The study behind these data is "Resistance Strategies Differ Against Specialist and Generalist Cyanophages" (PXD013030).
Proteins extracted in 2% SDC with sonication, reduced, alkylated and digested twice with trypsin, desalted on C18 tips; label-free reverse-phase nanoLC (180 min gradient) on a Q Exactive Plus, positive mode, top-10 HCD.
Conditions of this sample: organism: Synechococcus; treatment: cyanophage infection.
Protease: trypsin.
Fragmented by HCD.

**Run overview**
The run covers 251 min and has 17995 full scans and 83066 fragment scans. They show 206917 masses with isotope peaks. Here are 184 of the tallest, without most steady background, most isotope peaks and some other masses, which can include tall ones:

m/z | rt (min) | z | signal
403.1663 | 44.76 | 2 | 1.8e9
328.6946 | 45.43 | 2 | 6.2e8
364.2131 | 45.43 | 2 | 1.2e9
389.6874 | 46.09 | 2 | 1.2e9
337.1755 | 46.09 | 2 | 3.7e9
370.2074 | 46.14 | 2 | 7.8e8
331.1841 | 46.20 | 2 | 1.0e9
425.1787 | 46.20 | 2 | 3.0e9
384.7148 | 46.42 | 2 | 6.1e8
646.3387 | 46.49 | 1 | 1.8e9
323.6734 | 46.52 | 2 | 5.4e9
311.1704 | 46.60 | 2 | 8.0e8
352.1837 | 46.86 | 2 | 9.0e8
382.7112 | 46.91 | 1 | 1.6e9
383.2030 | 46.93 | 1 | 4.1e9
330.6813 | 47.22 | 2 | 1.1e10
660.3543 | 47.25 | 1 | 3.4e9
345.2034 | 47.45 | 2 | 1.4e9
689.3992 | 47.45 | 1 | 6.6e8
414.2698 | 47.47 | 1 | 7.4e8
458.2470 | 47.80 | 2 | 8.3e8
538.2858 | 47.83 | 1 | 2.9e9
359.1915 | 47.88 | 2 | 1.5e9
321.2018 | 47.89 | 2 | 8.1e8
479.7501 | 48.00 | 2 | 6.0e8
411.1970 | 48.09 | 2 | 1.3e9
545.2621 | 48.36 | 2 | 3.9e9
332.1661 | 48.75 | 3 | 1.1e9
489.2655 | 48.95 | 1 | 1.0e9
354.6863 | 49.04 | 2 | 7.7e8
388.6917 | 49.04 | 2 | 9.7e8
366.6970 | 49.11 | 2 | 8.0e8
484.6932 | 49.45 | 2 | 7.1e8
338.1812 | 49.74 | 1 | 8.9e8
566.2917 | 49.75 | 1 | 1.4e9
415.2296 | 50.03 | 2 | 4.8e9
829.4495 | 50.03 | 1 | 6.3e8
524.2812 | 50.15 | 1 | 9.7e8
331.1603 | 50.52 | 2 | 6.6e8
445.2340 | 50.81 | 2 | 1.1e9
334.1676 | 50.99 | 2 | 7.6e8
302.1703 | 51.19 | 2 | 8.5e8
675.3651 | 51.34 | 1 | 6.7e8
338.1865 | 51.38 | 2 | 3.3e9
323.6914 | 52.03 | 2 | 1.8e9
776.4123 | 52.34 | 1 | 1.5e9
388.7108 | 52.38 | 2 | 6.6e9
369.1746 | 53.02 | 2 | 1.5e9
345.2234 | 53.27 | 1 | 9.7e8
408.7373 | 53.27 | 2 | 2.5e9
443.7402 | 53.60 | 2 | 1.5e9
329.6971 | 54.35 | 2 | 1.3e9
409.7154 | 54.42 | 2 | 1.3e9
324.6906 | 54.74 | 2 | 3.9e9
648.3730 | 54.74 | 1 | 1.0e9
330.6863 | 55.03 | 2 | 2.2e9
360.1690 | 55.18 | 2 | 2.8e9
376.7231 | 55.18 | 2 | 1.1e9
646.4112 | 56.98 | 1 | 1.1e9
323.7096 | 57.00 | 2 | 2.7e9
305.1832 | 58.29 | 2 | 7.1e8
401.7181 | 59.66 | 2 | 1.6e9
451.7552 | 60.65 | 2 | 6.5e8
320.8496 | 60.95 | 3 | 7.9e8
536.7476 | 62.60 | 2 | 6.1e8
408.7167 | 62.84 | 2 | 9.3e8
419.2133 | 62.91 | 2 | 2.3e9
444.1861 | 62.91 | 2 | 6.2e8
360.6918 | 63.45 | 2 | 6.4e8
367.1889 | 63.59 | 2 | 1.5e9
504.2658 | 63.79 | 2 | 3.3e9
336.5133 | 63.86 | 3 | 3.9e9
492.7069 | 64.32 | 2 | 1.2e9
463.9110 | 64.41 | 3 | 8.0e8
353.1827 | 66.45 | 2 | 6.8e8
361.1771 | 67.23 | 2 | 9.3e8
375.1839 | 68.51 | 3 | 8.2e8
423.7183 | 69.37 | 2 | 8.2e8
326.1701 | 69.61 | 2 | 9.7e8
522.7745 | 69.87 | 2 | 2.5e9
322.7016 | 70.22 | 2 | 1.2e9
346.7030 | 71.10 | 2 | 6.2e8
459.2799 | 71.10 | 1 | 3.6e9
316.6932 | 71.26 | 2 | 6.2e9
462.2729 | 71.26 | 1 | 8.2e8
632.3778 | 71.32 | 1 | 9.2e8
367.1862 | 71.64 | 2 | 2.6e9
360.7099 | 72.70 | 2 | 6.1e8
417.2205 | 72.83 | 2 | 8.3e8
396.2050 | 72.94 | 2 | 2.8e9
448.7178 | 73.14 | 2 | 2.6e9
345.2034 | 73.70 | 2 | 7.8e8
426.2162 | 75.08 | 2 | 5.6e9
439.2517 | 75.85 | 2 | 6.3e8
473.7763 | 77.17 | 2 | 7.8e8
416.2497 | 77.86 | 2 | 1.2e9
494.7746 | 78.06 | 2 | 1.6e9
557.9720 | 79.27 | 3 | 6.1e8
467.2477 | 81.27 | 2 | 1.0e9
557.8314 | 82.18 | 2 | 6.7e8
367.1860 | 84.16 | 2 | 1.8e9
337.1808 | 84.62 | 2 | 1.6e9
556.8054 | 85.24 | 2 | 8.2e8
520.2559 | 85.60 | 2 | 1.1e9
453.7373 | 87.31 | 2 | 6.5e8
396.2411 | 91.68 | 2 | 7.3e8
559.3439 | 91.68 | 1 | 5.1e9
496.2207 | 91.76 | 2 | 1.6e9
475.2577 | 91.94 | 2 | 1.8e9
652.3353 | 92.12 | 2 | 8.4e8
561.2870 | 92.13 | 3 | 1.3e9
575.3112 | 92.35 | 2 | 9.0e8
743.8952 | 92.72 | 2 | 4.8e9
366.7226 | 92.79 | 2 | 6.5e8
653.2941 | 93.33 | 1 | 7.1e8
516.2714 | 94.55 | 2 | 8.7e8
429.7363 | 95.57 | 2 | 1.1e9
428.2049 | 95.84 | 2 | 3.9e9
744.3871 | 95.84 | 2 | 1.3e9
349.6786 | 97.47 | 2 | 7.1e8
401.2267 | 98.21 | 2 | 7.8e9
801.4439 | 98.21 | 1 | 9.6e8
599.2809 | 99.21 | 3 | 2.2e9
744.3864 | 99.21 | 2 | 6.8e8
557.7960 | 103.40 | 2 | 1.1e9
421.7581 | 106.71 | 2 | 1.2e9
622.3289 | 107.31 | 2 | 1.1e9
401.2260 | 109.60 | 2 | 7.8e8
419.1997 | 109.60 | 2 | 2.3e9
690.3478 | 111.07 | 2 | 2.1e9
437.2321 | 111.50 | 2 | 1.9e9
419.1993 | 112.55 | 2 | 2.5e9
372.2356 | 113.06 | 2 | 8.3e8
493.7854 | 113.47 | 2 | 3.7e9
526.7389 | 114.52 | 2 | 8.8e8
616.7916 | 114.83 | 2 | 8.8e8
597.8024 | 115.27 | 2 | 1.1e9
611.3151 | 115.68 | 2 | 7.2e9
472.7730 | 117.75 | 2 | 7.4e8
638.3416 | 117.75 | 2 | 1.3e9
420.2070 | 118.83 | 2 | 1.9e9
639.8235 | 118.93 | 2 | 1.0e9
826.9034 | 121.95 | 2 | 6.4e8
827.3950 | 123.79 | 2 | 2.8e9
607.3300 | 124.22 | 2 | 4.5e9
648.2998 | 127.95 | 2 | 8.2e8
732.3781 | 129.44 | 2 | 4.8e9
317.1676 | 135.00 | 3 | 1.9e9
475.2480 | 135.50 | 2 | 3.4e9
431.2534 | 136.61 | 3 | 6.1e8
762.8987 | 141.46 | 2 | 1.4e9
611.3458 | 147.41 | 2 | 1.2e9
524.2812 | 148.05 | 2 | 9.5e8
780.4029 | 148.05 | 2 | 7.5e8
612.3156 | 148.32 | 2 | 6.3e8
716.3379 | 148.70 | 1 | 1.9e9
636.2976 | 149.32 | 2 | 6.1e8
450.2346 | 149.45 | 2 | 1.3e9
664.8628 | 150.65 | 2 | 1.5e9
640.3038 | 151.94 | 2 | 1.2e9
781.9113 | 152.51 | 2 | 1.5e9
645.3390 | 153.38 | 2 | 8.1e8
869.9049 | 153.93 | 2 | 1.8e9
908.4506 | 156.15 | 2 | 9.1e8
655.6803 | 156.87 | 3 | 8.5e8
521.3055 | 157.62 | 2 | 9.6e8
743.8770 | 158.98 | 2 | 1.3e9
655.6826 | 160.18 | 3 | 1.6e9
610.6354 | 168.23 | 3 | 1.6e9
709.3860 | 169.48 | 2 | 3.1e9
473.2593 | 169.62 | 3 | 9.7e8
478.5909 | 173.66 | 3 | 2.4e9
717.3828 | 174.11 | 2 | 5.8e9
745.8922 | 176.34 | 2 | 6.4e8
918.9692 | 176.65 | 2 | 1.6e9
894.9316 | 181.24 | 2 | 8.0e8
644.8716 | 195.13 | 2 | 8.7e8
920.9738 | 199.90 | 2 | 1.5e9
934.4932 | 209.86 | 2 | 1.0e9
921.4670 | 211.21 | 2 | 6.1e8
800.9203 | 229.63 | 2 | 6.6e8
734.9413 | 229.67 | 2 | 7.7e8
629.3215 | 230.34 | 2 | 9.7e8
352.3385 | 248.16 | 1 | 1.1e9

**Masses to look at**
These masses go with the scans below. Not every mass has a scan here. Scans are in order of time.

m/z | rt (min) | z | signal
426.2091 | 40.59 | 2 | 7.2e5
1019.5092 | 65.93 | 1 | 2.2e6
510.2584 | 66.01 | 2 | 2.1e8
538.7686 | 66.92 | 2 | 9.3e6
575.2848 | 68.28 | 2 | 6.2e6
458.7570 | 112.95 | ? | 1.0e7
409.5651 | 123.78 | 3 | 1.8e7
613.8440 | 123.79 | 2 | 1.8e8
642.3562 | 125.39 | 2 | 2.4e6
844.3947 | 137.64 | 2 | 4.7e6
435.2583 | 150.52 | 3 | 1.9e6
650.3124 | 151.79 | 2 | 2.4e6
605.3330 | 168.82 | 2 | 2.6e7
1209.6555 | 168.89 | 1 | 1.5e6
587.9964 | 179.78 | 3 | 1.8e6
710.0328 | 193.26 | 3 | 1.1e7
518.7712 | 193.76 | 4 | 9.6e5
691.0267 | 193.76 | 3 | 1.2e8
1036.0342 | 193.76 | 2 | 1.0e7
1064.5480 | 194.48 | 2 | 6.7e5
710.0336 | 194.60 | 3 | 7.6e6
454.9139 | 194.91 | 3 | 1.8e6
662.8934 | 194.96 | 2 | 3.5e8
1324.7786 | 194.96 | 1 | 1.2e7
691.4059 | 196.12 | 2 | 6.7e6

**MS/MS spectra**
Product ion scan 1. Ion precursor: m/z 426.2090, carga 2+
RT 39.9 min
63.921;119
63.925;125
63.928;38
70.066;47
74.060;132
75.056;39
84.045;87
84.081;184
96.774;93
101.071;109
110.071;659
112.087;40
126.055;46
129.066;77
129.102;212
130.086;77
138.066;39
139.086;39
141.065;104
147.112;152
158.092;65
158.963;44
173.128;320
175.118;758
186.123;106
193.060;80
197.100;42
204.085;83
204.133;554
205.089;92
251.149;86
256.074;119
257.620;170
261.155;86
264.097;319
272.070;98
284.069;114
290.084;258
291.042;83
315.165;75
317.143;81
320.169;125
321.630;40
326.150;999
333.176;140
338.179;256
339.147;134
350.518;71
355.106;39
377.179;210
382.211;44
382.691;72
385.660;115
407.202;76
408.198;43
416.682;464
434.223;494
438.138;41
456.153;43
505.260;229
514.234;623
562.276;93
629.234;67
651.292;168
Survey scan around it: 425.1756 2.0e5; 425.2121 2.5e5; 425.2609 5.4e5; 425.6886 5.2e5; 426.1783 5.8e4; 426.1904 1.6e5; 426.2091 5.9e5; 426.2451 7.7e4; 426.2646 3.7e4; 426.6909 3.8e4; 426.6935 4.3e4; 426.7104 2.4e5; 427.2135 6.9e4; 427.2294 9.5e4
Call: SLHHSDR
Confidence in the match: 0.99
Not ruled out: none
Annotation: immonium H = 110.07, immonium R-NH3 = 112.09, y1-NH3 = 158.09, a2 = 173.13, y1 = 175.12, LH internal = 251.15, y4²⁺ = 257.62, y5-H2O²⁺ = 317.14, b3-H2O = 320.17, y5²⁺ = 326.15, b3 = 338.18, y3 = 377.18, y6²⁺ = 382.69, y4 = 514.23, b5 = 562.28, y5 = 651.29

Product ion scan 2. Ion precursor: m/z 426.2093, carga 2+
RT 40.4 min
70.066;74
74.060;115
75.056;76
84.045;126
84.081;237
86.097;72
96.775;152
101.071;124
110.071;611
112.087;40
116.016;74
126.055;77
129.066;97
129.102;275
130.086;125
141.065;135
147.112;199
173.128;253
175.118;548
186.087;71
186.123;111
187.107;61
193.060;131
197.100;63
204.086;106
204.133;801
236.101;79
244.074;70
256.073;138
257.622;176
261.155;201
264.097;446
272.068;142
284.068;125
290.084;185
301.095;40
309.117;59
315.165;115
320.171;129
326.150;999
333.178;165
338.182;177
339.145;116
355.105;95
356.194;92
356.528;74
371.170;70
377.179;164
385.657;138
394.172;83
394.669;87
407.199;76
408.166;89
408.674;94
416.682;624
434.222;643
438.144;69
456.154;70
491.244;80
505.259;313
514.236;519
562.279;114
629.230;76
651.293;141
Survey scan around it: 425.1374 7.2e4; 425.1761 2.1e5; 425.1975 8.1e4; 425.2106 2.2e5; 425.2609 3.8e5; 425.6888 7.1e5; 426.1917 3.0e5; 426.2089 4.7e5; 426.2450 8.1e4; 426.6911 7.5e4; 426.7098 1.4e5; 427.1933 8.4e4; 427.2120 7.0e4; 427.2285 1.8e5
Same precursor as scan 1. Shared peaks include scan 1's b3, b5, y1, y3, y4, y4²⁺, y5 and y5²⁺.
Call: SLHHSDR
Confidence in the match: 0.90
Not ruled out: none
Annotation: immonium L/I = 86.10, immonium H = 110.07, immonium R-NH3 = 112.09, a2 = 173.13, y1 = 175.12, y4²⁺ = 257.62, b3-H2O = 320.17, y5²⁺ = 326.15, b3 = 338.18, y3 = 377.18, y4 = 514.24, b5 = 562.28, y5 = 651.29

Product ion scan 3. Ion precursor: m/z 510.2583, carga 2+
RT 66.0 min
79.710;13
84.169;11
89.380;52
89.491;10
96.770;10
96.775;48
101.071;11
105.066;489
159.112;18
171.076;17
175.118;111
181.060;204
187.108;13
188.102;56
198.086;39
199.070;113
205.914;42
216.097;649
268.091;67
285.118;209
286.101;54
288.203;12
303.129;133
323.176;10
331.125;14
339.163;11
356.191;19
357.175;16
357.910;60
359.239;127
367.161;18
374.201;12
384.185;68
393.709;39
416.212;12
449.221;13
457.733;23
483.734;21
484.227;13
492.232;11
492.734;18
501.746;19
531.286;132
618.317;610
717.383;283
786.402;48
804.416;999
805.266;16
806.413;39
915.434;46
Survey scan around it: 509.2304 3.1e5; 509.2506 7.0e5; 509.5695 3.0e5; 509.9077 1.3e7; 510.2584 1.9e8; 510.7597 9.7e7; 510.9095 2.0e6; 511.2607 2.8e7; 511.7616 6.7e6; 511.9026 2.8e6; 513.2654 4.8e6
Call: SQSVSGDAIR
Confidence in the match: 0.99
Not ruled out: none
Annotation: immonium Q = 101.07, SV-CO internal = 159.11, y1 = 175.12, SV internal = 187.11, a2 = 188.10, b2-H2O = 198.09, b2-NH3 = 199.07, b2 = 216.10, b3-H2O = 285.12, b3-NH3 = 286.10, y2 = 288.20, b3 = 303.13, SGDA internal = 331.13, GDAI internal = 357.18, y3 = 359.24, b4-H2O = 384.19, y8-H2O²⁺ = 393.71, y9-H2O²⁺ = 457.73, parent-NH3²⁺ = 501.75, y5 = 531.29, y6 = 618.32, y7 = 717.38, y8-H2O = 786.40, y8 = 804.42

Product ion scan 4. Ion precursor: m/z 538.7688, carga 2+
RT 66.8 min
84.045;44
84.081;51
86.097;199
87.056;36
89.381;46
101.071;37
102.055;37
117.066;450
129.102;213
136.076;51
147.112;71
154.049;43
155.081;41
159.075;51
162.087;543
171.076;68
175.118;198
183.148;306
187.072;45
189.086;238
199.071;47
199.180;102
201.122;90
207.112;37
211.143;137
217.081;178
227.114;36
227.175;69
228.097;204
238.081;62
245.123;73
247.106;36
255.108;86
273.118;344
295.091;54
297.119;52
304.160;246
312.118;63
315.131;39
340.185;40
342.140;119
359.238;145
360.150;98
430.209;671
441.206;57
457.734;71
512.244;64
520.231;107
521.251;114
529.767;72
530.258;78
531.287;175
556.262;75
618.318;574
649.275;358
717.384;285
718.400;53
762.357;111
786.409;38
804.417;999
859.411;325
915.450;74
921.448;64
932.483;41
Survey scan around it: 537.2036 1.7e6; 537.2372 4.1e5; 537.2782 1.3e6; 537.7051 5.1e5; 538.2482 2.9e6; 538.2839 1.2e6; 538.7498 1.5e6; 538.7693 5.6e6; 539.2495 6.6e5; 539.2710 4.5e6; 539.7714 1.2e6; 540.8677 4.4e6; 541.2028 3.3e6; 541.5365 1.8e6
Relative to scan 3, this peptide measures about 57.02 Da heavier. The peaks in common include scan 3's y1, y3, y5, y6, y7 and y8. Shifted by that mass: that scan's b2 to 273.12, b3 to 360.15.
Call: [Carbamidomethyl]-SQSVSGDAIR
Confidence in the match: 0.85
Not ruled out: none
Annotation: immonium Q-NH3 = 84.05, immonium L/I = 86.10, immonium Q = 101.07, a1 = 117.07, DA-CO internal = 159.08, y1 = 175.12, DA internal = 187.07, a2 = 245.12, b2-H2O = 255.11, b2 = 273.12, b3-H2O = 342.14, y3 = 359.24, b3 = 360.15, b4-H2O = 441.21, y9-H2O²⁺ = 457.73, parent-H2O²⁺ = 529.77, parent-NH3²⁺ = 530.26, y5 = 531.29, y6 = 618.32, y7 = 717.38, y8-H2O = 786.41, y8 = 804.42, y9-NH3 = 915.45, y9 = 932.48

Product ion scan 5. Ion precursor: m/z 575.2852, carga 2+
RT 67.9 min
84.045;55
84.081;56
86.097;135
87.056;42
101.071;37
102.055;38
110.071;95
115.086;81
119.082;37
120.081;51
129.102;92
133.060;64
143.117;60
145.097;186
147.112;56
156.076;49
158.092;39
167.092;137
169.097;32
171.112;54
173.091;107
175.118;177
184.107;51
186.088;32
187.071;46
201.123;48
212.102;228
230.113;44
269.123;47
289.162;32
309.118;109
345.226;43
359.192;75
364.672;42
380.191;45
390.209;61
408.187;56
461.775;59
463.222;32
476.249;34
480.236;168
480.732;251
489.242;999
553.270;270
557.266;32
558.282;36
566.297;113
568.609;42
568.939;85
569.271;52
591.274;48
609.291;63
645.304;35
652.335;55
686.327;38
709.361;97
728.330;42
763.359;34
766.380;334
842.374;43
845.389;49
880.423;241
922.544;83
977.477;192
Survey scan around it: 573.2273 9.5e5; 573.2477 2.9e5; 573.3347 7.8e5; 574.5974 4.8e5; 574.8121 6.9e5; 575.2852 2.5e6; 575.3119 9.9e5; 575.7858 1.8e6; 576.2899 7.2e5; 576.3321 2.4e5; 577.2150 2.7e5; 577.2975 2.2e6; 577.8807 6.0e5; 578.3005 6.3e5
Call: TAPNGGVYTNR
Confidence in the match: 0.99
Not ruled out: none
Annotation: immonium N = 87.06, a2 = 145.10, y1-NH3 = 158.09, AP internal = 169.10, b2 = 173.09, y1 = 175.12, PN-CO internal = 184.11, PN internal = 212.10, PNG internal = 269.12, y2 = 289.16, y3 = 390.21, y9-H2O²⁺ = 480.24, y9-NH3²⁺ = 480.73, y9²⁺ = 489.24, y4 = 553.27, y5 = 652.34, y6 = 709.36, y7 = 766.38, y8 = 880.42, y9 = 977.48

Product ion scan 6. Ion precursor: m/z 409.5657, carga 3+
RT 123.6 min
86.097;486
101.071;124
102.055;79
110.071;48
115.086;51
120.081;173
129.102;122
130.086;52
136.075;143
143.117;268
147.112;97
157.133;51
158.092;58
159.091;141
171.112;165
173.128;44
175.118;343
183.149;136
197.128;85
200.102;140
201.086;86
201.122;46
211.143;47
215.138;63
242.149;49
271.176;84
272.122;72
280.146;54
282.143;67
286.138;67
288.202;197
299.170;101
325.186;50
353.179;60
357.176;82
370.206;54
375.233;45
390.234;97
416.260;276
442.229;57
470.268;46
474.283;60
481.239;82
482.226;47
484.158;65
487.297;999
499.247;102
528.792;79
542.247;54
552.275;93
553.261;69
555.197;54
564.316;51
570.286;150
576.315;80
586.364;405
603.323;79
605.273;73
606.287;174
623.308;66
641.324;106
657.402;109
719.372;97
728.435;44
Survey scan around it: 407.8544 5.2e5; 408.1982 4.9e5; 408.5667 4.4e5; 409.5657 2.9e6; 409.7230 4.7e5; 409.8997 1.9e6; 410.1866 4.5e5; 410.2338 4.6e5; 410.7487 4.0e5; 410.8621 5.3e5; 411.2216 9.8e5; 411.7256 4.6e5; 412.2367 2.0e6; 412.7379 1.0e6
Call: QAVAEAAVAQIR
Confidence in the match: 0.99
Not ruled out: none
Annotation: immonium L/I = 86.10, a1 = 101.07, immonium E = 102.06, AV-CO internal = 143.12, y1-NH3 = 158.09, AV internal = 171.11, y1 = 175.12, b2 = 200.10, AE internal = 201.09, QI internal = 242.15, a3 = 271.18, AEA internal = 272.12, b3-NH3 = 282.14, y2 = 288.20, b3 = 299.17, b4-NH3 = 353.18, b4 = 370.21, y3 = 416.26, y4-NH3 = 470.27, b5-H2O = 481.24, b5-NH3 = 482.23, y4 = 487.30, b5 = 499.25, b6-H2O = 552.28, b6-NH3 = 553.26, b6 = 570.29, y5 = 586.36, b7-H2O = 623.31, b7 = 641.32, y6 = 657.40, y7 = 728.44

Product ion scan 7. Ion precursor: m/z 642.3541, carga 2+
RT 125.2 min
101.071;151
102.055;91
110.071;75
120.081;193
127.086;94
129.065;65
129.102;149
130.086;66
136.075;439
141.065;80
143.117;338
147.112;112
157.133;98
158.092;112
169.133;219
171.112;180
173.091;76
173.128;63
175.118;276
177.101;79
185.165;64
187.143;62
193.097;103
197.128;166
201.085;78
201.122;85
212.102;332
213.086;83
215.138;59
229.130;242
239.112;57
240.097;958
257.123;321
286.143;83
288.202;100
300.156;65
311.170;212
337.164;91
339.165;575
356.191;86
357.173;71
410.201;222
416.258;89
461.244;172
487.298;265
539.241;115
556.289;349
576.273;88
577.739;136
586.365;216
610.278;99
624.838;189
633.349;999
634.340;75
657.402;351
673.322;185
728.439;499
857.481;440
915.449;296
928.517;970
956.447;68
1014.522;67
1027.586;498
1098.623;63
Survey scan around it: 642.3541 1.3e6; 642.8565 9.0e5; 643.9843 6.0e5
Call: unassigned

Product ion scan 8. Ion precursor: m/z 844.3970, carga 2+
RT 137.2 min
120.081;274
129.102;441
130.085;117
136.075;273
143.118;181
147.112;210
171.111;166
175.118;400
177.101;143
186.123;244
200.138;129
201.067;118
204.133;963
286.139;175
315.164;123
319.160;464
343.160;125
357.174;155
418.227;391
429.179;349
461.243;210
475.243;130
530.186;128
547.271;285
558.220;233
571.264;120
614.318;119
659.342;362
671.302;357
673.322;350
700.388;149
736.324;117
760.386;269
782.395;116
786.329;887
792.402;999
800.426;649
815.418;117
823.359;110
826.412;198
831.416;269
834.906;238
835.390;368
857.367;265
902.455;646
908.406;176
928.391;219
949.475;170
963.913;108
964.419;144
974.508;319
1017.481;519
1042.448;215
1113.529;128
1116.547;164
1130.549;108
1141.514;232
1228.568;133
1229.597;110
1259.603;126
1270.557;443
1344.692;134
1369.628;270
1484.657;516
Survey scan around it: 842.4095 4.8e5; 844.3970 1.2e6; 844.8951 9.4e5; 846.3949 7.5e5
Call: M[Oxidation]AIDEIN[Ammonia-loss]AAGGVEVDGK
Confidence in the match: 0.75
Not ruled out: none
Annotation: y1-H2O = 129.10, y1-NH3 = 130.09, y1 = 147.11, y2-H2O = 186.12, b2-H2O = 201.07, y2 = 204.13, GVE internal = 286.14, y3 = 319.16, GGVE internal = 343.16, y4 = 418.23, b4-H2O = 429.18, y5 = 547.27, b5-H2O = 558.22, b6-H2O = 671.30, y8 = 760.39, b7 = 786.33, y9 = 831.42, parent-H2O²⁺ = 835.39, b8 = 857.37, y10 = 902.46, b11 = 1042.45, b12 = 1141.51, b13 = 1270.56, b14 = 1369.63, b15 = 1484.66

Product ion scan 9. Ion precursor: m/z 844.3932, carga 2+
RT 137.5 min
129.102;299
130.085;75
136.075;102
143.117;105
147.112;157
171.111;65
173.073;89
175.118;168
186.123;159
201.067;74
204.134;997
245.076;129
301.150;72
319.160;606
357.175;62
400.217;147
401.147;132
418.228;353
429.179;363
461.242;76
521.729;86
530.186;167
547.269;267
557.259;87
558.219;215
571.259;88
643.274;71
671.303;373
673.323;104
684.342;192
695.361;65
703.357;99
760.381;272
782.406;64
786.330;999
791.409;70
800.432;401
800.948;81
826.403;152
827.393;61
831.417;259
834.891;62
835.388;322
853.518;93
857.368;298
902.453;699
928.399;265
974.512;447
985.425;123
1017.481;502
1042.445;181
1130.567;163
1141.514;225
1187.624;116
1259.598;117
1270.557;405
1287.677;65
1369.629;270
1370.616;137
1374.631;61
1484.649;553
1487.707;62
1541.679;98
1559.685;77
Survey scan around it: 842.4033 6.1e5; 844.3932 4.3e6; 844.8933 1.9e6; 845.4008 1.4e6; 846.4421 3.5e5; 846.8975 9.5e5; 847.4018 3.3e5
Call: M[Oxidation]AIDEIN[Ammonia-loss]AAGGVEVDGK
Confidence in the match: 0.75
Not ruled out: none
Annotation: y1-H2O = 129.10, y1-NH3 = 130.09, y1 = 147.11, y2-H2O = 186.12, b2-H2O = 201.07, y2 = 204.13, DE internal = 245.08, y3-H2O = 301.15, y3 = 319.16, y4-H2O = 400.22, y4 = 418.23, b4-H2O = 429.18, y5 = 547.27, b5-H2O = 558.22, b6-H2O = 671.30, y7 = 703.36, y8 = 760.38, b7 = 786.33, y9 = 831.42, parent-H2O²⁺ = 835.39, b8 = 857.37, y10 = 902.45, b9 = 928.40, b10 = 985.43, b11 = 1042.45, b12 = 1141.51, b13 = 1270.56, b14 = 1369.63, b15 = 1484.65, b16 = 1541.68

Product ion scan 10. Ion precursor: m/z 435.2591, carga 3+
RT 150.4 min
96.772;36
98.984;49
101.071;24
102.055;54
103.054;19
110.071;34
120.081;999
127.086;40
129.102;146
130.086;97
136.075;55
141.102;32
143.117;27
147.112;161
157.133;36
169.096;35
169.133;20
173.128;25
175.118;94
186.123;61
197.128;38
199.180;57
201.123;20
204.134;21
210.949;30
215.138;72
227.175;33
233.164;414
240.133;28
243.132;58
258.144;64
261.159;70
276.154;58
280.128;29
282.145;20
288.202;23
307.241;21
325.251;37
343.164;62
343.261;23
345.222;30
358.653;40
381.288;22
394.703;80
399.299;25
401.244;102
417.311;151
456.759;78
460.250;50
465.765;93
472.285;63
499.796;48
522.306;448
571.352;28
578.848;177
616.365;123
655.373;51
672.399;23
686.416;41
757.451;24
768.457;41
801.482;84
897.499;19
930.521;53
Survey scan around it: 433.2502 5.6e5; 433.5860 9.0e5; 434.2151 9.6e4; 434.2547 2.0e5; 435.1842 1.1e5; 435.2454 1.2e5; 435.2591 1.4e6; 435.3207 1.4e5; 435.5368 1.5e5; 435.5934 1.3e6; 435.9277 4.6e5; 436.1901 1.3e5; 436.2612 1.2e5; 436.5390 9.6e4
Call: FLLEK[Carbamidomethyl]GGLLEK
Confidence in the match: 0.70
Not ruled out: none
Annotation: immonium E = 102.06, immonium F = 120.08, y1-H2O = 129.10, y1-NH3 = 130.09, y1 = 147.11, LL-CO internal = 199.18, LE-CO internal = 215.14, LL internal = 227.18, a2 = 233.16, LE internal = 243.13, y2-H2O = 258.14, b2 = 261.16, y2 = 276.15, y7²⁺ = 401.24, y8-H2O²⁺ = 456.76, y8²⁺ = 465.77, y9²⁺ = 522.31, y10²⁺ = 578.85, y6 = 616.37, y7 = 801.48, y8 = 930.52

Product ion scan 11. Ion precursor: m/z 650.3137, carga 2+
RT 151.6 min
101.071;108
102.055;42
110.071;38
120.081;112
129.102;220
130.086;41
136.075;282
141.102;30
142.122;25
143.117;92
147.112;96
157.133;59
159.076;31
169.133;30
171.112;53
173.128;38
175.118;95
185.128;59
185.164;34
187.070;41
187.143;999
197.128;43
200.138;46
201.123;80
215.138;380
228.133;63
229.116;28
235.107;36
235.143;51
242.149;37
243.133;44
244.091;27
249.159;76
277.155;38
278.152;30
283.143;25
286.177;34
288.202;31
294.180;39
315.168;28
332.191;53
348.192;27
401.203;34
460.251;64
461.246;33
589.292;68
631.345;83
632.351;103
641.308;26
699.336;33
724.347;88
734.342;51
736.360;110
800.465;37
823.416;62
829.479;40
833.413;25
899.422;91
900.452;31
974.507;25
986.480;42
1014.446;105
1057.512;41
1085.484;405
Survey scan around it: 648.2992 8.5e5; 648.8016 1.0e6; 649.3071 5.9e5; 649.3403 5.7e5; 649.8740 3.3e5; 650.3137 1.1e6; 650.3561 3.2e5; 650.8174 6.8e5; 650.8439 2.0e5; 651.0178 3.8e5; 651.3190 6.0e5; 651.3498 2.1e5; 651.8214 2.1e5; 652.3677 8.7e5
Call: TIADYFEQGQK
Confidence in the match: 0.99
Not ruled out: none
Annotation: immonium Q = 101.07, immonium E = 102.06, immonium F = 120.08, y1-H2O = 129.10, y1-NH3 = 130.09, immonium Y = 136.08, y1 = 147.11, IA-CO internal = 157.13, AD-CO internal = 159.08, IA internal = 185.13, AD internal = 187.07, a2 = 187.14, b2-H2O = 197.13, b2 = 215.14, b3 = 286.18, y3-NH3 = 315.17, y3 = 332.19, b4 = 401.20, y4 = 460.25, y5 = 589.29, parent-H2O²⁺ = 641.31, y6 = 736.36, y7 = 899.42, y8 = 1014.45, y9 = 1085.48

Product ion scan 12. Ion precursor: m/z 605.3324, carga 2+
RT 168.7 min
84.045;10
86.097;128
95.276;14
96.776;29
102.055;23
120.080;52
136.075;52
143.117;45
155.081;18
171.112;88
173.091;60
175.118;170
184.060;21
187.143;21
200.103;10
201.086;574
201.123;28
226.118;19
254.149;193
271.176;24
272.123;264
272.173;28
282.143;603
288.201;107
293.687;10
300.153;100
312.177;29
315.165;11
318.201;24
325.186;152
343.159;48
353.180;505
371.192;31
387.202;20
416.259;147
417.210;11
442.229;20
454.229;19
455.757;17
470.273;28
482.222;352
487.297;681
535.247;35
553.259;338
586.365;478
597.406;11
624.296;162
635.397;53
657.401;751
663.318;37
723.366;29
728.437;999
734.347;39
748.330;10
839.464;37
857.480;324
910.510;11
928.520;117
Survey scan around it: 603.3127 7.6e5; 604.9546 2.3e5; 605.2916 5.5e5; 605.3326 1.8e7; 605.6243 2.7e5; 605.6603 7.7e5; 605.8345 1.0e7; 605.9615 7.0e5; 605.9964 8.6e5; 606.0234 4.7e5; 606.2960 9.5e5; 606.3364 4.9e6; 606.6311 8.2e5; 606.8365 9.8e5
Against scan 6, this peptide measures about 17.03 Da lighter. The peaks in common include scan 6's y1, y2, y3, y4, y5, y6 and y7. Moved by the same mass: that scan's b3 to 282.14, b4 to 353.18, b5 to 482.22, b6 to 553.26, b7 to 624.30.
Call: [Gln->pyro-Glu]-QAVAEAAVAQIR
Confidence in the match: 0.99
Not ruled out: none
Annotation: a1 = 84.05, immonium L/I = 86.10, immonium E = 102.06, AV-CO internal = 143.12, a2 = 155.08, AV internal = 171.11, AE-CO internal = 173.09, y1 = 175.12, AQ internal = 200.10, AE internal = 201.09, a3 = 254.15, y2-NH3 = 271.18, AEA internal = 272.12, b3 = 282.14, y2 = 288.20, VAE internal = 300.15, a4 = 325.19, AEAA internal = 343.16, b4 = 353.18, AVAE internal = 371.19, y3 = 416.26, a5 = 454.23, y9-H2O²⁺ = 455.76, y4-NH3 = 470.27, b5 = 482.22, y4 = 487.30, b6-H2O = 535.25, b6 = 553.26, y5 = 586.37, b7 = 624.30, y6 = 657.40, b8 = 723.37, y7 = 728.44, y8-H2O = 839.46, y8 = 857.48, y9-H2O = 910.51, y9 = 928.52

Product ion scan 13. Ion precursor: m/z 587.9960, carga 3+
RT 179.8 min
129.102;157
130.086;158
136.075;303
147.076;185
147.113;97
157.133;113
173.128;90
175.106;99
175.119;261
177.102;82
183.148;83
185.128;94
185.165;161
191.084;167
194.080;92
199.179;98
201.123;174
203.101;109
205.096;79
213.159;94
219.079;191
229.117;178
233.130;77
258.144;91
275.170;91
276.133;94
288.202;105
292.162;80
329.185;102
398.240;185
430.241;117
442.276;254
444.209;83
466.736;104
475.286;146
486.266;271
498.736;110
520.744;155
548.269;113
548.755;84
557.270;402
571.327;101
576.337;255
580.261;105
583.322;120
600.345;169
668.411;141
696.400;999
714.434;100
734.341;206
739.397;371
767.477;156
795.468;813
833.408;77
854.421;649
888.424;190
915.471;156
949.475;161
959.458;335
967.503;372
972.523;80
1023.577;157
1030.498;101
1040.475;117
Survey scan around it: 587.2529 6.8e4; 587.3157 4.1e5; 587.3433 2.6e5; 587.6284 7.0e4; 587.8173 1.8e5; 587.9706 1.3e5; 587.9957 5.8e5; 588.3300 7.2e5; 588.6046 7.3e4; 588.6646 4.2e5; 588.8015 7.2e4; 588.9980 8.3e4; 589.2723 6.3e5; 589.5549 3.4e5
Call: SRLEPLVLDYTSLQK
Confidence in the match: 0.99
Not ruled out: none
Annotation: y1-H2O = 129.10, y1-NH3 = 130.09, immonium Y = 136.08, y1 = 147.11, SL-CO internal = 173.13, LV-CO internal = 185.17, SL internal = 201.12, LV internal = 213.16, LD internal = 229.12, y2-NH3 = 258.14, y2 = 275.17, b5²⁺ = 292.16, b7²⁺ = 398.24, y4 = 475.29, b4 = 486.27, y5 = 576.34, b5 = 583.32, a6 = 668.41, b6 = 696.40, y6 = 739.40, a7 = 767.48, b7 = 795.47, y7 = 854.42, y8 = 967.50, b9 = 1023.58

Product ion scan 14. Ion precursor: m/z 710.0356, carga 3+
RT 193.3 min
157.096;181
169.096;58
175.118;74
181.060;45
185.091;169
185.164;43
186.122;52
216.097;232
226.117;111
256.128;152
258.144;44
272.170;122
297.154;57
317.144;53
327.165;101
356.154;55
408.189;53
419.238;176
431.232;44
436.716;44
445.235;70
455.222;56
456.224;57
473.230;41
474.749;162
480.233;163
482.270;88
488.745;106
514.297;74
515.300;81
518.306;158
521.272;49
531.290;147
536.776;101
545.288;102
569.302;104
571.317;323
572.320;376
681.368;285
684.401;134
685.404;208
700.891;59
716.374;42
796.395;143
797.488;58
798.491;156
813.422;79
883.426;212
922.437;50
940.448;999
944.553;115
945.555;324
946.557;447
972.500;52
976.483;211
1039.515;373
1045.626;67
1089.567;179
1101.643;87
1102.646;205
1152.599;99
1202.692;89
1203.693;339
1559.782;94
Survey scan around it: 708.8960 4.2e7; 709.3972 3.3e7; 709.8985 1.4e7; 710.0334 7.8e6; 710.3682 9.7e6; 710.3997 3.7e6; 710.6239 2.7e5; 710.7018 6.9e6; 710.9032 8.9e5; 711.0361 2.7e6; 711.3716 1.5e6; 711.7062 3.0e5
Call: SPAAGK[Carbamidomethyl]PFYLVGSDYVFPR
Confidence in the match: 0.75
Not ruled out: none
Annotation: a2 = 157.10, PA internal = 169.10, y1 = 175.12, b2 = 185.09, b3 = 256.13, y2 = 272.17, PAAG internal = 297.15, b4 = 327.17, PFY internal = 408.19, y3 = 419.24, b9-NH3²⁺ = 480.23, PAAGK[Carbamidomethyl] internal = 482.27, b9²⁺ = 488.75, y4 = 518.31, PFYL internal = 521.27, b10-NH3²⁺ = 536.78, b10²⁺ = 545.29, b6 = 569.30, y5 = 681.37, y6 = 796.40, b8 = 813.42, y7 = 883.43, y8-H2O = 922.44, y8 = 940.45, y17²⁺ = 972.50, b9 = 976.48, y9 = 1039.52, b10 = 1089.57, y10 = 1152.60, y13 = 1559.78

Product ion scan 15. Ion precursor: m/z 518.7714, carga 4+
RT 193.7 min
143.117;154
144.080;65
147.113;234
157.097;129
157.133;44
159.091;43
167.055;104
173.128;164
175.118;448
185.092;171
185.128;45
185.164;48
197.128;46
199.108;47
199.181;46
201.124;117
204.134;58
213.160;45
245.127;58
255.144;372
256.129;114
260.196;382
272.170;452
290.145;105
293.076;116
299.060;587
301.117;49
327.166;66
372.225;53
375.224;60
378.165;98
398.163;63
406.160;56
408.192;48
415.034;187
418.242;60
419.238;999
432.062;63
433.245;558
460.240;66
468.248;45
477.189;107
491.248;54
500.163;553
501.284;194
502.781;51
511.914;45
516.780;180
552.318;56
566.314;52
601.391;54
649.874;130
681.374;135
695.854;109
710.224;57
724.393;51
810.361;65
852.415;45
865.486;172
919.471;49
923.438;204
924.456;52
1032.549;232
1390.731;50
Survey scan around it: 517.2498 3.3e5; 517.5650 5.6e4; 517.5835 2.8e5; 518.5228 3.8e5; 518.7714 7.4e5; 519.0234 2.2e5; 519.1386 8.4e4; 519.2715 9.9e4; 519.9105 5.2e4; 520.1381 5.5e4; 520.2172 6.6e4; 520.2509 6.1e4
Call: SPAAGKPFYLVGSDYVFPR at M+1
Confidence in the match: 0.99
Not ruled out: none
Annotation: a2 = 157.10, y1 = 175.12, b2 = 185.09, LV-CO internal = 185.16, LV internal = 213.16, PF internal = 245.13, y2-NH3 = 255.14, b3 = 256.13, y2 = 272.17, b4 = 327.17, DYV internal = 378.17, PFY internal = 408.19, y3 = 419.24, YLVG internal = 433.25, b9²⁺ = 460.24, y4-NH3 = 501.28, b10²⁺ = 516.78, b11²⁺ = 566.31, y5 = 681.37, b14²⁺ = 695.85, b9 = 919.47, y8-NH3 = 923.44, b10 = 1032.55

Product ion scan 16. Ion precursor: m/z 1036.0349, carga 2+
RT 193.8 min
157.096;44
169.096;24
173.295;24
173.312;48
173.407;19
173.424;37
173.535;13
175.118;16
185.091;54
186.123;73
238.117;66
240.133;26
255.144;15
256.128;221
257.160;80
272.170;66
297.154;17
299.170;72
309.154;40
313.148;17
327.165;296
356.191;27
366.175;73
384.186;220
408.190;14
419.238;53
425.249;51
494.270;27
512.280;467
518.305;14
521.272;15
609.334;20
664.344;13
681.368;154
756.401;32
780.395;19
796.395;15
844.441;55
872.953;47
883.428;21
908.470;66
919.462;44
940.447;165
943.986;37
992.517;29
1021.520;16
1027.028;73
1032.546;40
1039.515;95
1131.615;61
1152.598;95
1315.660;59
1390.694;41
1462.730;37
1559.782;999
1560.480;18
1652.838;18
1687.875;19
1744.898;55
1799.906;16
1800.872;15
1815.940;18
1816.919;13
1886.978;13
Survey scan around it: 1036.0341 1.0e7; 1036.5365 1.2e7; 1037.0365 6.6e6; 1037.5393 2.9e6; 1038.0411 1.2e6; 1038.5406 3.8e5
Call: SPAAGKPFYLVGSDYVFPR
Confidence in the match: 0.99
Not ruled out: none
Annotation: a2 = 157.10, PA internal = 169.10, y1 = 175.12, b2 = 185.09, GK internal = 186.12, b3-H2O = 238.12, PAA internal = 240.13, y2-NH3 = 255.14, b3 = 256.13, AGK internal = 257.16, y2 = 272.17, PAAG internal = 297.15, a4 = 299.17, b4-H2O = 309.15, b4 = 327.17, a5 = 356.19, b5-H2O = 366.18, b5 = 384.19, PFY internal = 408.19, y3 = 419.24, PAAGK internal = 425.25, b6-H2O = 494.27, b6 = 512.28, y4 = 518.31, PFYL internal = 521.27, b7 = 609.33, y5-NH3 = 664.34, y5 = 681.37, b8 = 756.40, y13²⁺ = 780.40, y6 = 796.40, y14²⁺ = 844.44, y15²⁺ = 872.95, y7 = 883.43, y16²⁺ = 908.47, b9 = 919.46, y8 = 940.45, y17²⁺ = 943.99, y18²⁺ = 992.52, parent-H2O²⁺ = 1027.03, b10 = 1032.55, y9 = 1039.52, b11 = 1131.62, y10 = 1152.60, y11 = 1315.66, b14 = 1390.69, y12 = 1462.73, y13 = 1559.78, b16 = 1652.84, y14 = 1687.88, y15 = 1744.90, b17 = 1799.91, y16 = 1815.94, y17 = 1886.98

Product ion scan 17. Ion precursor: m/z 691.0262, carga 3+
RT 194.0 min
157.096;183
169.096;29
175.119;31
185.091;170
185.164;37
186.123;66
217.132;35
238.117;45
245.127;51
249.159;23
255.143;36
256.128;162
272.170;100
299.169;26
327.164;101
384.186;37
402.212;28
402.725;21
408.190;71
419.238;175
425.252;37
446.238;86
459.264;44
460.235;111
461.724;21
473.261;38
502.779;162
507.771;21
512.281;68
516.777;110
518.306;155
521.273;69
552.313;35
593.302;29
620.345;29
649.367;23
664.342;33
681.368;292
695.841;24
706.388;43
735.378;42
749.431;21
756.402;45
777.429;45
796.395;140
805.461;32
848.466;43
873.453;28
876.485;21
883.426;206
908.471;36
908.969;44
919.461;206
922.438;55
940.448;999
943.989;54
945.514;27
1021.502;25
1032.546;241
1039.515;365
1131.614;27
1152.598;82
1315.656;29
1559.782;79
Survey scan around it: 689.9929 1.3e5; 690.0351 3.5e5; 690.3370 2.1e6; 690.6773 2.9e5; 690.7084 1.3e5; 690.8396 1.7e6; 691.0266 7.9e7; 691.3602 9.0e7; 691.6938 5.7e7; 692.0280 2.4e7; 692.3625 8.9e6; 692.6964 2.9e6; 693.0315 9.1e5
Same neutral mass as scan 16, at another charge and at about the same time. Recurring here: scan 16's y7, y8, y9, y10, y11, y13, y16²⁺ and y17²⁺.
Call: SPAAGKPFYLVGSDYVFPR
Confidence in the match: 0.99
Not ruled out: none
Annotation: a2 = 157.10, PA internal = 169.10, y1 = 175.12, b2 = 185.09, GK internal = 186.12, PF-CO internal = 217.13, b3-H2O = 238.12, PF internal = 245.13, y2-NH3 = 255.14, b3 = 256.13, y2 = 272.17, a4 = 299.17, b4 = 327.16, b5 = 384.19, y3-NH3 = 402.21, PFY internal = 408.19, y3 = 419.24, b9²⁺ = 460.24, y8-H2O²⁺ = 461.72, b10-H2O²⁺ = 507.77, b6 = 512.28, b10²⁺ = 516.78, y4 = 518.31, PFYL internal = 521.27, PFYLV internal = 620.35, y5-NH3 = 664.34, y5 = 681.37, b8 = 756.40, y6 = 796.40, y7 = 883.43, y16²⁺ = 908.47, y16²⁺ iso1 = 908.97, b9 = 919.46, y8-H2O = 922.44, y8 = 940.45, y17²⁺ = 943.99, y9-H2O = 1021.50, b10 = 1032.55, y9 = 1039.52, b11 = 1131.61, y10 = 1152.60, y11 = 1315.66, y13 = 1559.78

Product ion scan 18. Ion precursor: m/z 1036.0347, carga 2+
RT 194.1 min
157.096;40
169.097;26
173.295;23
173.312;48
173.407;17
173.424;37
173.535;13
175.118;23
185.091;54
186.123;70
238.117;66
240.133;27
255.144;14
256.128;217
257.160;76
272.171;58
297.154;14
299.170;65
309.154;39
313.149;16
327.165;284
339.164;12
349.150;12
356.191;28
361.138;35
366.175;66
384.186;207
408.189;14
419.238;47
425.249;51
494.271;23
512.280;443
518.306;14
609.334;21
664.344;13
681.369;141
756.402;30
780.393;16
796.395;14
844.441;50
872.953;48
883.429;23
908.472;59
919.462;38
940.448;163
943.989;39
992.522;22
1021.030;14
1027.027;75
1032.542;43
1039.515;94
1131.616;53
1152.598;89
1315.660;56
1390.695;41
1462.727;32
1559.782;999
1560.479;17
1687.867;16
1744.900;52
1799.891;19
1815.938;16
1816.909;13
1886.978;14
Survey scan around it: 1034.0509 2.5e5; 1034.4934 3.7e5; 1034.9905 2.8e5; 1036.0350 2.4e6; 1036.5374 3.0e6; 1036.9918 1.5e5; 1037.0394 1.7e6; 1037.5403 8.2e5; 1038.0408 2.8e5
The same precursor as scan 16 and at about the same time. Recurring here: that scan's y14²⁺, y15, y15²⁺, y16, y16²⁺, y17, y17²⁺ and y18²⁺.
Call: SPAAGKPFYLVGSDYVFPR
Confidence in the match: 0.99
Not ruled out: none
Annotation: a2 = 157.10, PA internal = 169.10, y1 = 175.12, b2 = 185.09, GK internal = 186.12, b3-H2O = 238.12, PAA internal = 240.13, y2-NH3 = 255.14, b3 = 256.13, AGK internal = 257.16, y2 = 272.17, PAAG internal = 297.15, a4 = 299.17, b4-H2O = 309.15, b4 = 327.17, a5 = 356.19, b5-H2O = 366.18, b5 = 384.19, PFY internal = 408.19, y3 = 419.24, PAAGK internal = 425.25, b6-H2O = 494.27, b6 = 512.28, y4 = 518.31, b7 = 609.33, y5-NH3 = 664.34, y5 = 681.37, b8 = 756.40, y13²⁺ = 780.39, y6 = 796.40, y14²⁺ = 844.44, y15²⁺ = 872.95, y7 = 883.43, y16²⁺ = 908.47, b9 = 919.46, y8 = 940.45, y17²⁺ = 943.99, y18²⁺ = 992.52, parent-H2O²⁺ = 1027.03, b10 = 1032.54, y9 = 1039.52, b11 = 1131.62, y10 = 1152.60, y11 = 1315.66, b14 = 1390.70, y12 = 1462.73, y13 = 1559.78, y14 = 1687.87, y15 = 1744.90, b17 = 1799.89, y16 = 1815.94, y17 = 1886.98

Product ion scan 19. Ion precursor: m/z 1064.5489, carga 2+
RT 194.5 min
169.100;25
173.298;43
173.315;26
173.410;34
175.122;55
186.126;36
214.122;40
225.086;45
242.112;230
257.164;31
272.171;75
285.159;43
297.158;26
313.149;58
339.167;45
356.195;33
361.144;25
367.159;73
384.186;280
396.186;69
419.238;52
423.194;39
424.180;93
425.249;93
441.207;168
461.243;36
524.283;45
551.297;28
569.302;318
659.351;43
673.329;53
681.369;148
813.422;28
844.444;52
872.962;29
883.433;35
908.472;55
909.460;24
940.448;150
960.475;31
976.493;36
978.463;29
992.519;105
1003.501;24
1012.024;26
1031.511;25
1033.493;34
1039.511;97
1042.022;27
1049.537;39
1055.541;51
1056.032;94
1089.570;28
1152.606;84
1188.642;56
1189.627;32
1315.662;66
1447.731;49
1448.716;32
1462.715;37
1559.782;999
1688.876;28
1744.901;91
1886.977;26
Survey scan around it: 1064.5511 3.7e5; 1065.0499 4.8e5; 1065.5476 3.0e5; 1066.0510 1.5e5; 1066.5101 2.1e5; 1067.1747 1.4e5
Relative to scan 17, the neutral mass is about 57.03 Da heavier. Shared peaks include scan 17's y5, y7, y8, y9, y10, y11, y13 and y16²⁺. Shifted by that mass: scan 17's b2 to 242.11, b3 to 313.15, b4 to 384.19, b5 to 441.21, b6 to 569.30.
Call: [Carbamidomethyl]-SPAAGKPFYLVGSDYVFPR
Confidence in the match: 0.70
Not ruled out: none
Annotation: y1 = 175.12, b2 = 242.11, y2 = 272.17, b3 = 313.15, b4 = 384.19, y3 = 419.24, b5-H2O = 423.19, PAAGK internal = 425.25, b5 = 441.21, b6-H2O = 551.30, b6 = 569.30, y5 = 681.37, b8 = 813.42, y14²⁺ = 844.44, y15²⁺ = 872.96, y7 = 883.43, y16²⁺ = 908.47, y8 = 940.45, b9 = 976.49, y18²⁺ = 992.52, y9 = 1039.51, parent-H2O²⁺ = 1055.54, parent-NH3²⁺ = 1056.03, b10 = 1089.57, y10 = 1152.61, b11 = 1188.64, y11 = 1315.66, b14 = 1447.73, y13 = 1559.78, y15 = 1744.90, y17 = 1886.98

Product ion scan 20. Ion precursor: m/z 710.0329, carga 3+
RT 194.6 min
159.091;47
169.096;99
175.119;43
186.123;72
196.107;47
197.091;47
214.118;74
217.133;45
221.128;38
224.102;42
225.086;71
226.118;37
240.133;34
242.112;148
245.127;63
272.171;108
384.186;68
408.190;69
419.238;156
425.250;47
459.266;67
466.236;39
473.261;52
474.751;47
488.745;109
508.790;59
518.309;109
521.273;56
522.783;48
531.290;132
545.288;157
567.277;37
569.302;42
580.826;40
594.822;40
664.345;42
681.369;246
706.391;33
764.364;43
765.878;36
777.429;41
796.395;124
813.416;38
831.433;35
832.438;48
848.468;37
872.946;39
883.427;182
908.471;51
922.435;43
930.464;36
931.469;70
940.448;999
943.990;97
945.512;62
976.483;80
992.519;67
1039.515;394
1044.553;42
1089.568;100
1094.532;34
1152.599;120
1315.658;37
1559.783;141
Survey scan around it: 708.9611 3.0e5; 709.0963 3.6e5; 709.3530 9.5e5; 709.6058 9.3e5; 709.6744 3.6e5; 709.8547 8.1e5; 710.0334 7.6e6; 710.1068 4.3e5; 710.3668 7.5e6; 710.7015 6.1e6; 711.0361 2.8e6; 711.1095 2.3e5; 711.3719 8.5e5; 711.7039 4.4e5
Against scan 17, the neutral mass is about 57.02 Da heavier. Recurring here: scan 17's y7, y8, y9, y10, y11, y13, y16²⁺ and y17²⁺. Moved by the same mass: scan 17's b2 to 242.11, b4 to 384.19, b6 to 569.30, b8 to 813.42, b9 to 976.48.
Call: [Carbamidomethyl]-SPAAGKPFYLVGSDYVFPR
Confidence in the match: 0.85
Not ruled out: none
Annotation: PA internal = 169.10, y1 = 175.12, GK internal = 186.12, a2 = 214.12, PF-CO internal = 217.13, b2-H2O = 224.10, PAA internal = 240.13, b2 = 242.11, PF internal = 245.13, y2 = 272.17, b4 = 384.19, PFY internal = 408.19, y3 = 419.24, PAAGK internal = 425.25, b9²⁺ = 488.75, y4 = 518.31, PFYL internal = 521.27, b10²⁺ = 545.29, b6 = 569.30, b11²⁺ = 594.82, y5-NH3 = 664.35, y5 = 681.37, y6 = 796.40, b8 = 813.42, y15²⁺ = 872.95, y7 = 883.43, y16²⁺ = 908.47, y8-H2O = 922.44, y8 = 940.45, y17²⁺ = 943.99, b9 = 976.48, y18²⁺ = 992.52, y9 = 1039.52, b10 = 1089.57, y10 = 1152.60, y11 = 1315.66, y13 = 1559.78

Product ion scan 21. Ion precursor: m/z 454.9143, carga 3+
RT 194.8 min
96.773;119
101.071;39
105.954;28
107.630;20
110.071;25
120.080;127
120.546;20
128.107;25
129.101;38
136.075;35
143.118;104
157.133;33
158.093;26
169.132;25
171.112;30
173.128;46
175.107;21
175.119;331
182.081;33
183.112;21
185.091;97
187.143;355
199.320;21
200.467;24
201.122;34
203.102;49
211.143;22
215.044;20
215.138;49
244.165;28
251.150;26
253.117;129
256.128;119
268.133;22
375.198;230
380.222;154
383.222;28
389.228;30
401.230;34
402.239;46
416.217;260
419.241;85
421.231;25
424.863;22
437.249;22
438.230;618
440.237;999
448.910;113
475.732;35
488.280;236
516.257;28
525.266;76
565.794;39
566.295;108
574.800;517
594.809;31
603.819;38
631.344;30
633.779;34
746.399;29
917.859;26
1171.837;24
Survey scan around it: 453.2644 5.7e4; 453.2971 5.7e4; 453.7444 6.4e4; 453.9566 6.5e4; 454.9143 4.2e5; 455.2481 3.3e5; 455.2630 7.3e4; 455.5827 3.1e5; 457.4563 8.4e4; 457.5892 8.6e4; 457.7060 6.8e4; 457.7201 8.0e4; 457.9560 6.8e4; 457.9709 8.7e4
Call: TIVVVLPDLAER and a calcium ion in place of two protons (+37.947 Da), position not fixed by the fragments
Confidence in the match: 0.90
Not ruled out: none
Annotation: y1-NH3 = 158.09, y1 = 175.12, a2 = 187.14, b2 = 215.14, y3 = 375.20, y11³⁺ = 421.23, parent-H2O³⁺ = 448.91, y8²⁺ = 475.73, y4 = 488.28, y9-H2O²⁺ = 516.26, y9²⁺ = 525.27, y10-H2O²⁺ = 565.79, y10²⁺ = 574.80, y11²⁺ = 631.34

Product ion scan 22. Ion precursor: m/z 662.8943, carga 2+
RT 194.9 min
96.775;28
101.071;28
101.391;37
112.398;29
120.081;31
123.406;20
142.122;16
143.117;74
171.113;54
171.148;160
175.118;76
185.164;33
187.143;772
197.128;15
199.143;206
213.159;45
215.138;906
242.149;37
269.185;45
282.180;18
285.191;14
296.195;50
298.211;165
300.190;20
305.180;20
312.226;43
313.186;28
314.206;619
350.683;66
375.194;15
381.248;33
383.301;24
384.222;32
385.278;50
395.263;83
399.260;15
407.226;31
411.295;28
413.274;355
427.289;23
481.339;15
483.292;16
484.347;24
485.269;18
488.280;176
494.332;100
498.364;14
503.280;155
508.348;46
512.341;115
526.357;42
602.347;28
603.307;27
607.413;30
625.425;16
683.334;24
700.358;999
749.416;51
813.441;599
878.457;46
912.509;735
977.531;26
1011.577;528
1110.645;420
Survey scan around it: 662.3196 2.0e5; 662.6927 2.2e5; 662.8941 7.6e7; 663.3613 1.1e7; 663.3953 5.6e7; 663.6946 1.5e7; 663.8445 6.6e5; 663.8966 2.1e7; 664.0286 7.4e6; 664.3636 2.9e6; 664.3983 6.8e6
Relative to scan 21, the neutral mass is about 37.95 Da lighter. Shared peaks include that scan's b2, y1, y3 and y4.
Call: TIVVVLPDLAER
Confidence in the match: 0.99
Not ruled out: none
Annotation: VV-CO internal = 171.15, y1 = 175.12, IV-CO internal = 185.16, a2 = 187.14, b2-H2O = 197.13, VV internal = 199.14, IV internal = 213.16, b2 = 215.14, b3-H2O = 296.20, VVV internal = 298.21, IVV internal = 312.23, b3 = 314.21, y6²⁺ = 350.68, y3 = 375.19, a4 = 385.28, b4-H2O = 395.26, y7²⁺ = 407.23, IVVV internal = 411.30, b4 = 413.27, a5 = 484.35, y4 = 488.28, b5-H2O = 494.33, b5 = 512.34, y5 = 603.31, b6-H2O = 607.41, b6 = 625.43, y6-NH3 = 683.33, y6 = 700.36, y7 = 813.44, y8 = 912.51, y9 = 1011.58, y10 = 1110.65

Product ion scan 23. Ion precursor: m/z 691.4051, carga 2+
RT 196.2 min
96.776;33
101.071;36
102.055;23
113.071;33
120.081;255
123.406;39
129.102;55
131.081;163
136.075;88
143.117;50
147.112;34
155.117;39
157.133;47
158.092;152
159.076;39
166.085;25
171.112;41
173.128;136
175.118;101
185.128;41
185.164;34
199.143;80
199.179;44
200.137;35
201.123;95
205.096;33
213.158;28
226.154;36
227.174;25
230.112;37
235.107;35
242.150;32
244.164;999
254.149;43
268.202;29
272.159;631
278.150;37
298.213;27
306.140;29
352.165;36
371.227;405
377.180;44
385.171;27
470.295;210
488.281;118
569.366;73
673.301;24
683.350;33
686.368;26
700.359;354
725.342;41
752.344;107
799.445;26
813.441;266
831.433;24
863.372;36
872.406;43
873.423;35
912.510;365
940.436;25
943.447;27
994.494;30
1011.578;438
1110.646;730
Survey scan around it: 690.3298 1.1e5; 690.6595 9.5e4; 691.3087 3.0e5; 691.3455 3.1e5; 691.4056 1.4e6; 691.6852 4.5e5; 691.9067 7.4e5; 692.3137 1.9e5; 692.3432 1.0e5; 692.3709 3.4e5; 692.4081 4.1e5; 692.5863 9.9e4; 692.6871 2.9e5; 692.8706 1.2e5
Relative to scan 22, the neutral mass is about 57.02 Da heavier. The peaks in common include scan 22's y1, y4, y6, y7, y8, y9 and y10. Moved by the same mass: that scan's b2 to 272.16, b3 to 371.23, b4 to 470.30, b5 to 569.37.
Call: [Carbamidomethyl]-TIVVVLPDLAER
Confidence in the match: 0.85
Not ruled out: none
Annotation: immonium E = 102.06, a1 = 131.08, LA-CO internal = 157.13, y1-NH3 = 158.09, b1 = 159.08, y1 = 175.12, LA internal = 185.13, IV-CO internal = 185.16, VV internal = 199.14, IV internal = 213.16, a2 = 244.16, b2-H2O = 254.15, b2 = 272.16, VVV internal = 298.21, b3 = 371.23, b4 = 470.30, y4 = 488.28, b5 = 569.37, y6 = 700.36, y7 = 813.44, y8 = 912.51, y9 = 1011.58, y10 = 1110.65

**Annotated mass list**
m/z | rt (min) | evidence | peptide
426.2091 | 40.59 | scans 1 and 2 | SLHHSDR
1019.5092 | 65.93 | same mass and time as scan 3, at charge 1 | SQSVSGDAIR
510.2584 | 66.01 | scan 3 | SQSVSGDAIR
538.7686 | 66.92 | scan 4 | [Carbamidomethyl]-SQSVSGDAIR
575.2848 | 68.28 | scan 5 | TAPNGGVYTNR
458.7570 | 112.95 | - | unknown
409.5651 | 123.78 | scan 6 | QAVAEAAVAQIR
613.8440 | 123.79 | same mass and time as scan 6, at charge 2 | QAVAEAAVAQIR
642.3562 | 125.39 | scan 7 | unknown
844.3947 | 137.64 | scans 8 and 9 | M[Oxidation]AIDEIN[Ammonia-loss]AAGGVEVDGK (uncertain)
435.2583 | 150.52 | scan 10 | FLLEK[Carbamidomethyl]GGLLEK (uncertain)
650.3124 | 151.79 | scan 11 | TIADYFEQGQK
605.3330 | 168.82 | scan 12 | [Gln->pyro-Glu]-QAVAEAAVAQIR
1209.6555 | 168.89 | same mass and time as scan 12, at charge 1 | [Gln->pyro-Glu]-QAVAEAAVAQIR
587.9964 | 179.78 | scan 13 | SRLEPLVLDYTSLQK
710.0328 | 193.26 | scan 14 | SPAAGK[Carbamidomethyl]PFYLVGSDYVFPR (uncertain)
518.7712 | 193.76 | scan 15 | SPAAGKPFYLVGSDYVFPR at M+1
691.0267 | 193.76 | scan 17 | SPAAGKPFYLVGSDYVFPR
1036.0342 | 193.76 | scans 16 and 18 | SPAAGKPFYLVGSDYVFPR
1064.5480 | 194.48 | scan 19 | [Carbamidomethyl]-SPAAGKPFYLVGSDYVFPR (uncertain)
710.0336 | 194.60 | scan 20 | [Carbamidomethyl]-SPAAGKPFYLVGSDYVFPR
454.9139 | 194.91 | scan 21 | TIVVVLPDLAER plus a calcium ion in place of two protons (+37.947 Da), site not determined
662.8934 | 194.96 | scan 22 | TIVVVLPDLAER
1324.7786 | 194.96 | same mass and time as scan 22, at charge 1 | TIVVVLPDLAER
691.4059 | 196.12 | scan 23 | [Carbamidomethyl]-TIVVVLPDLAER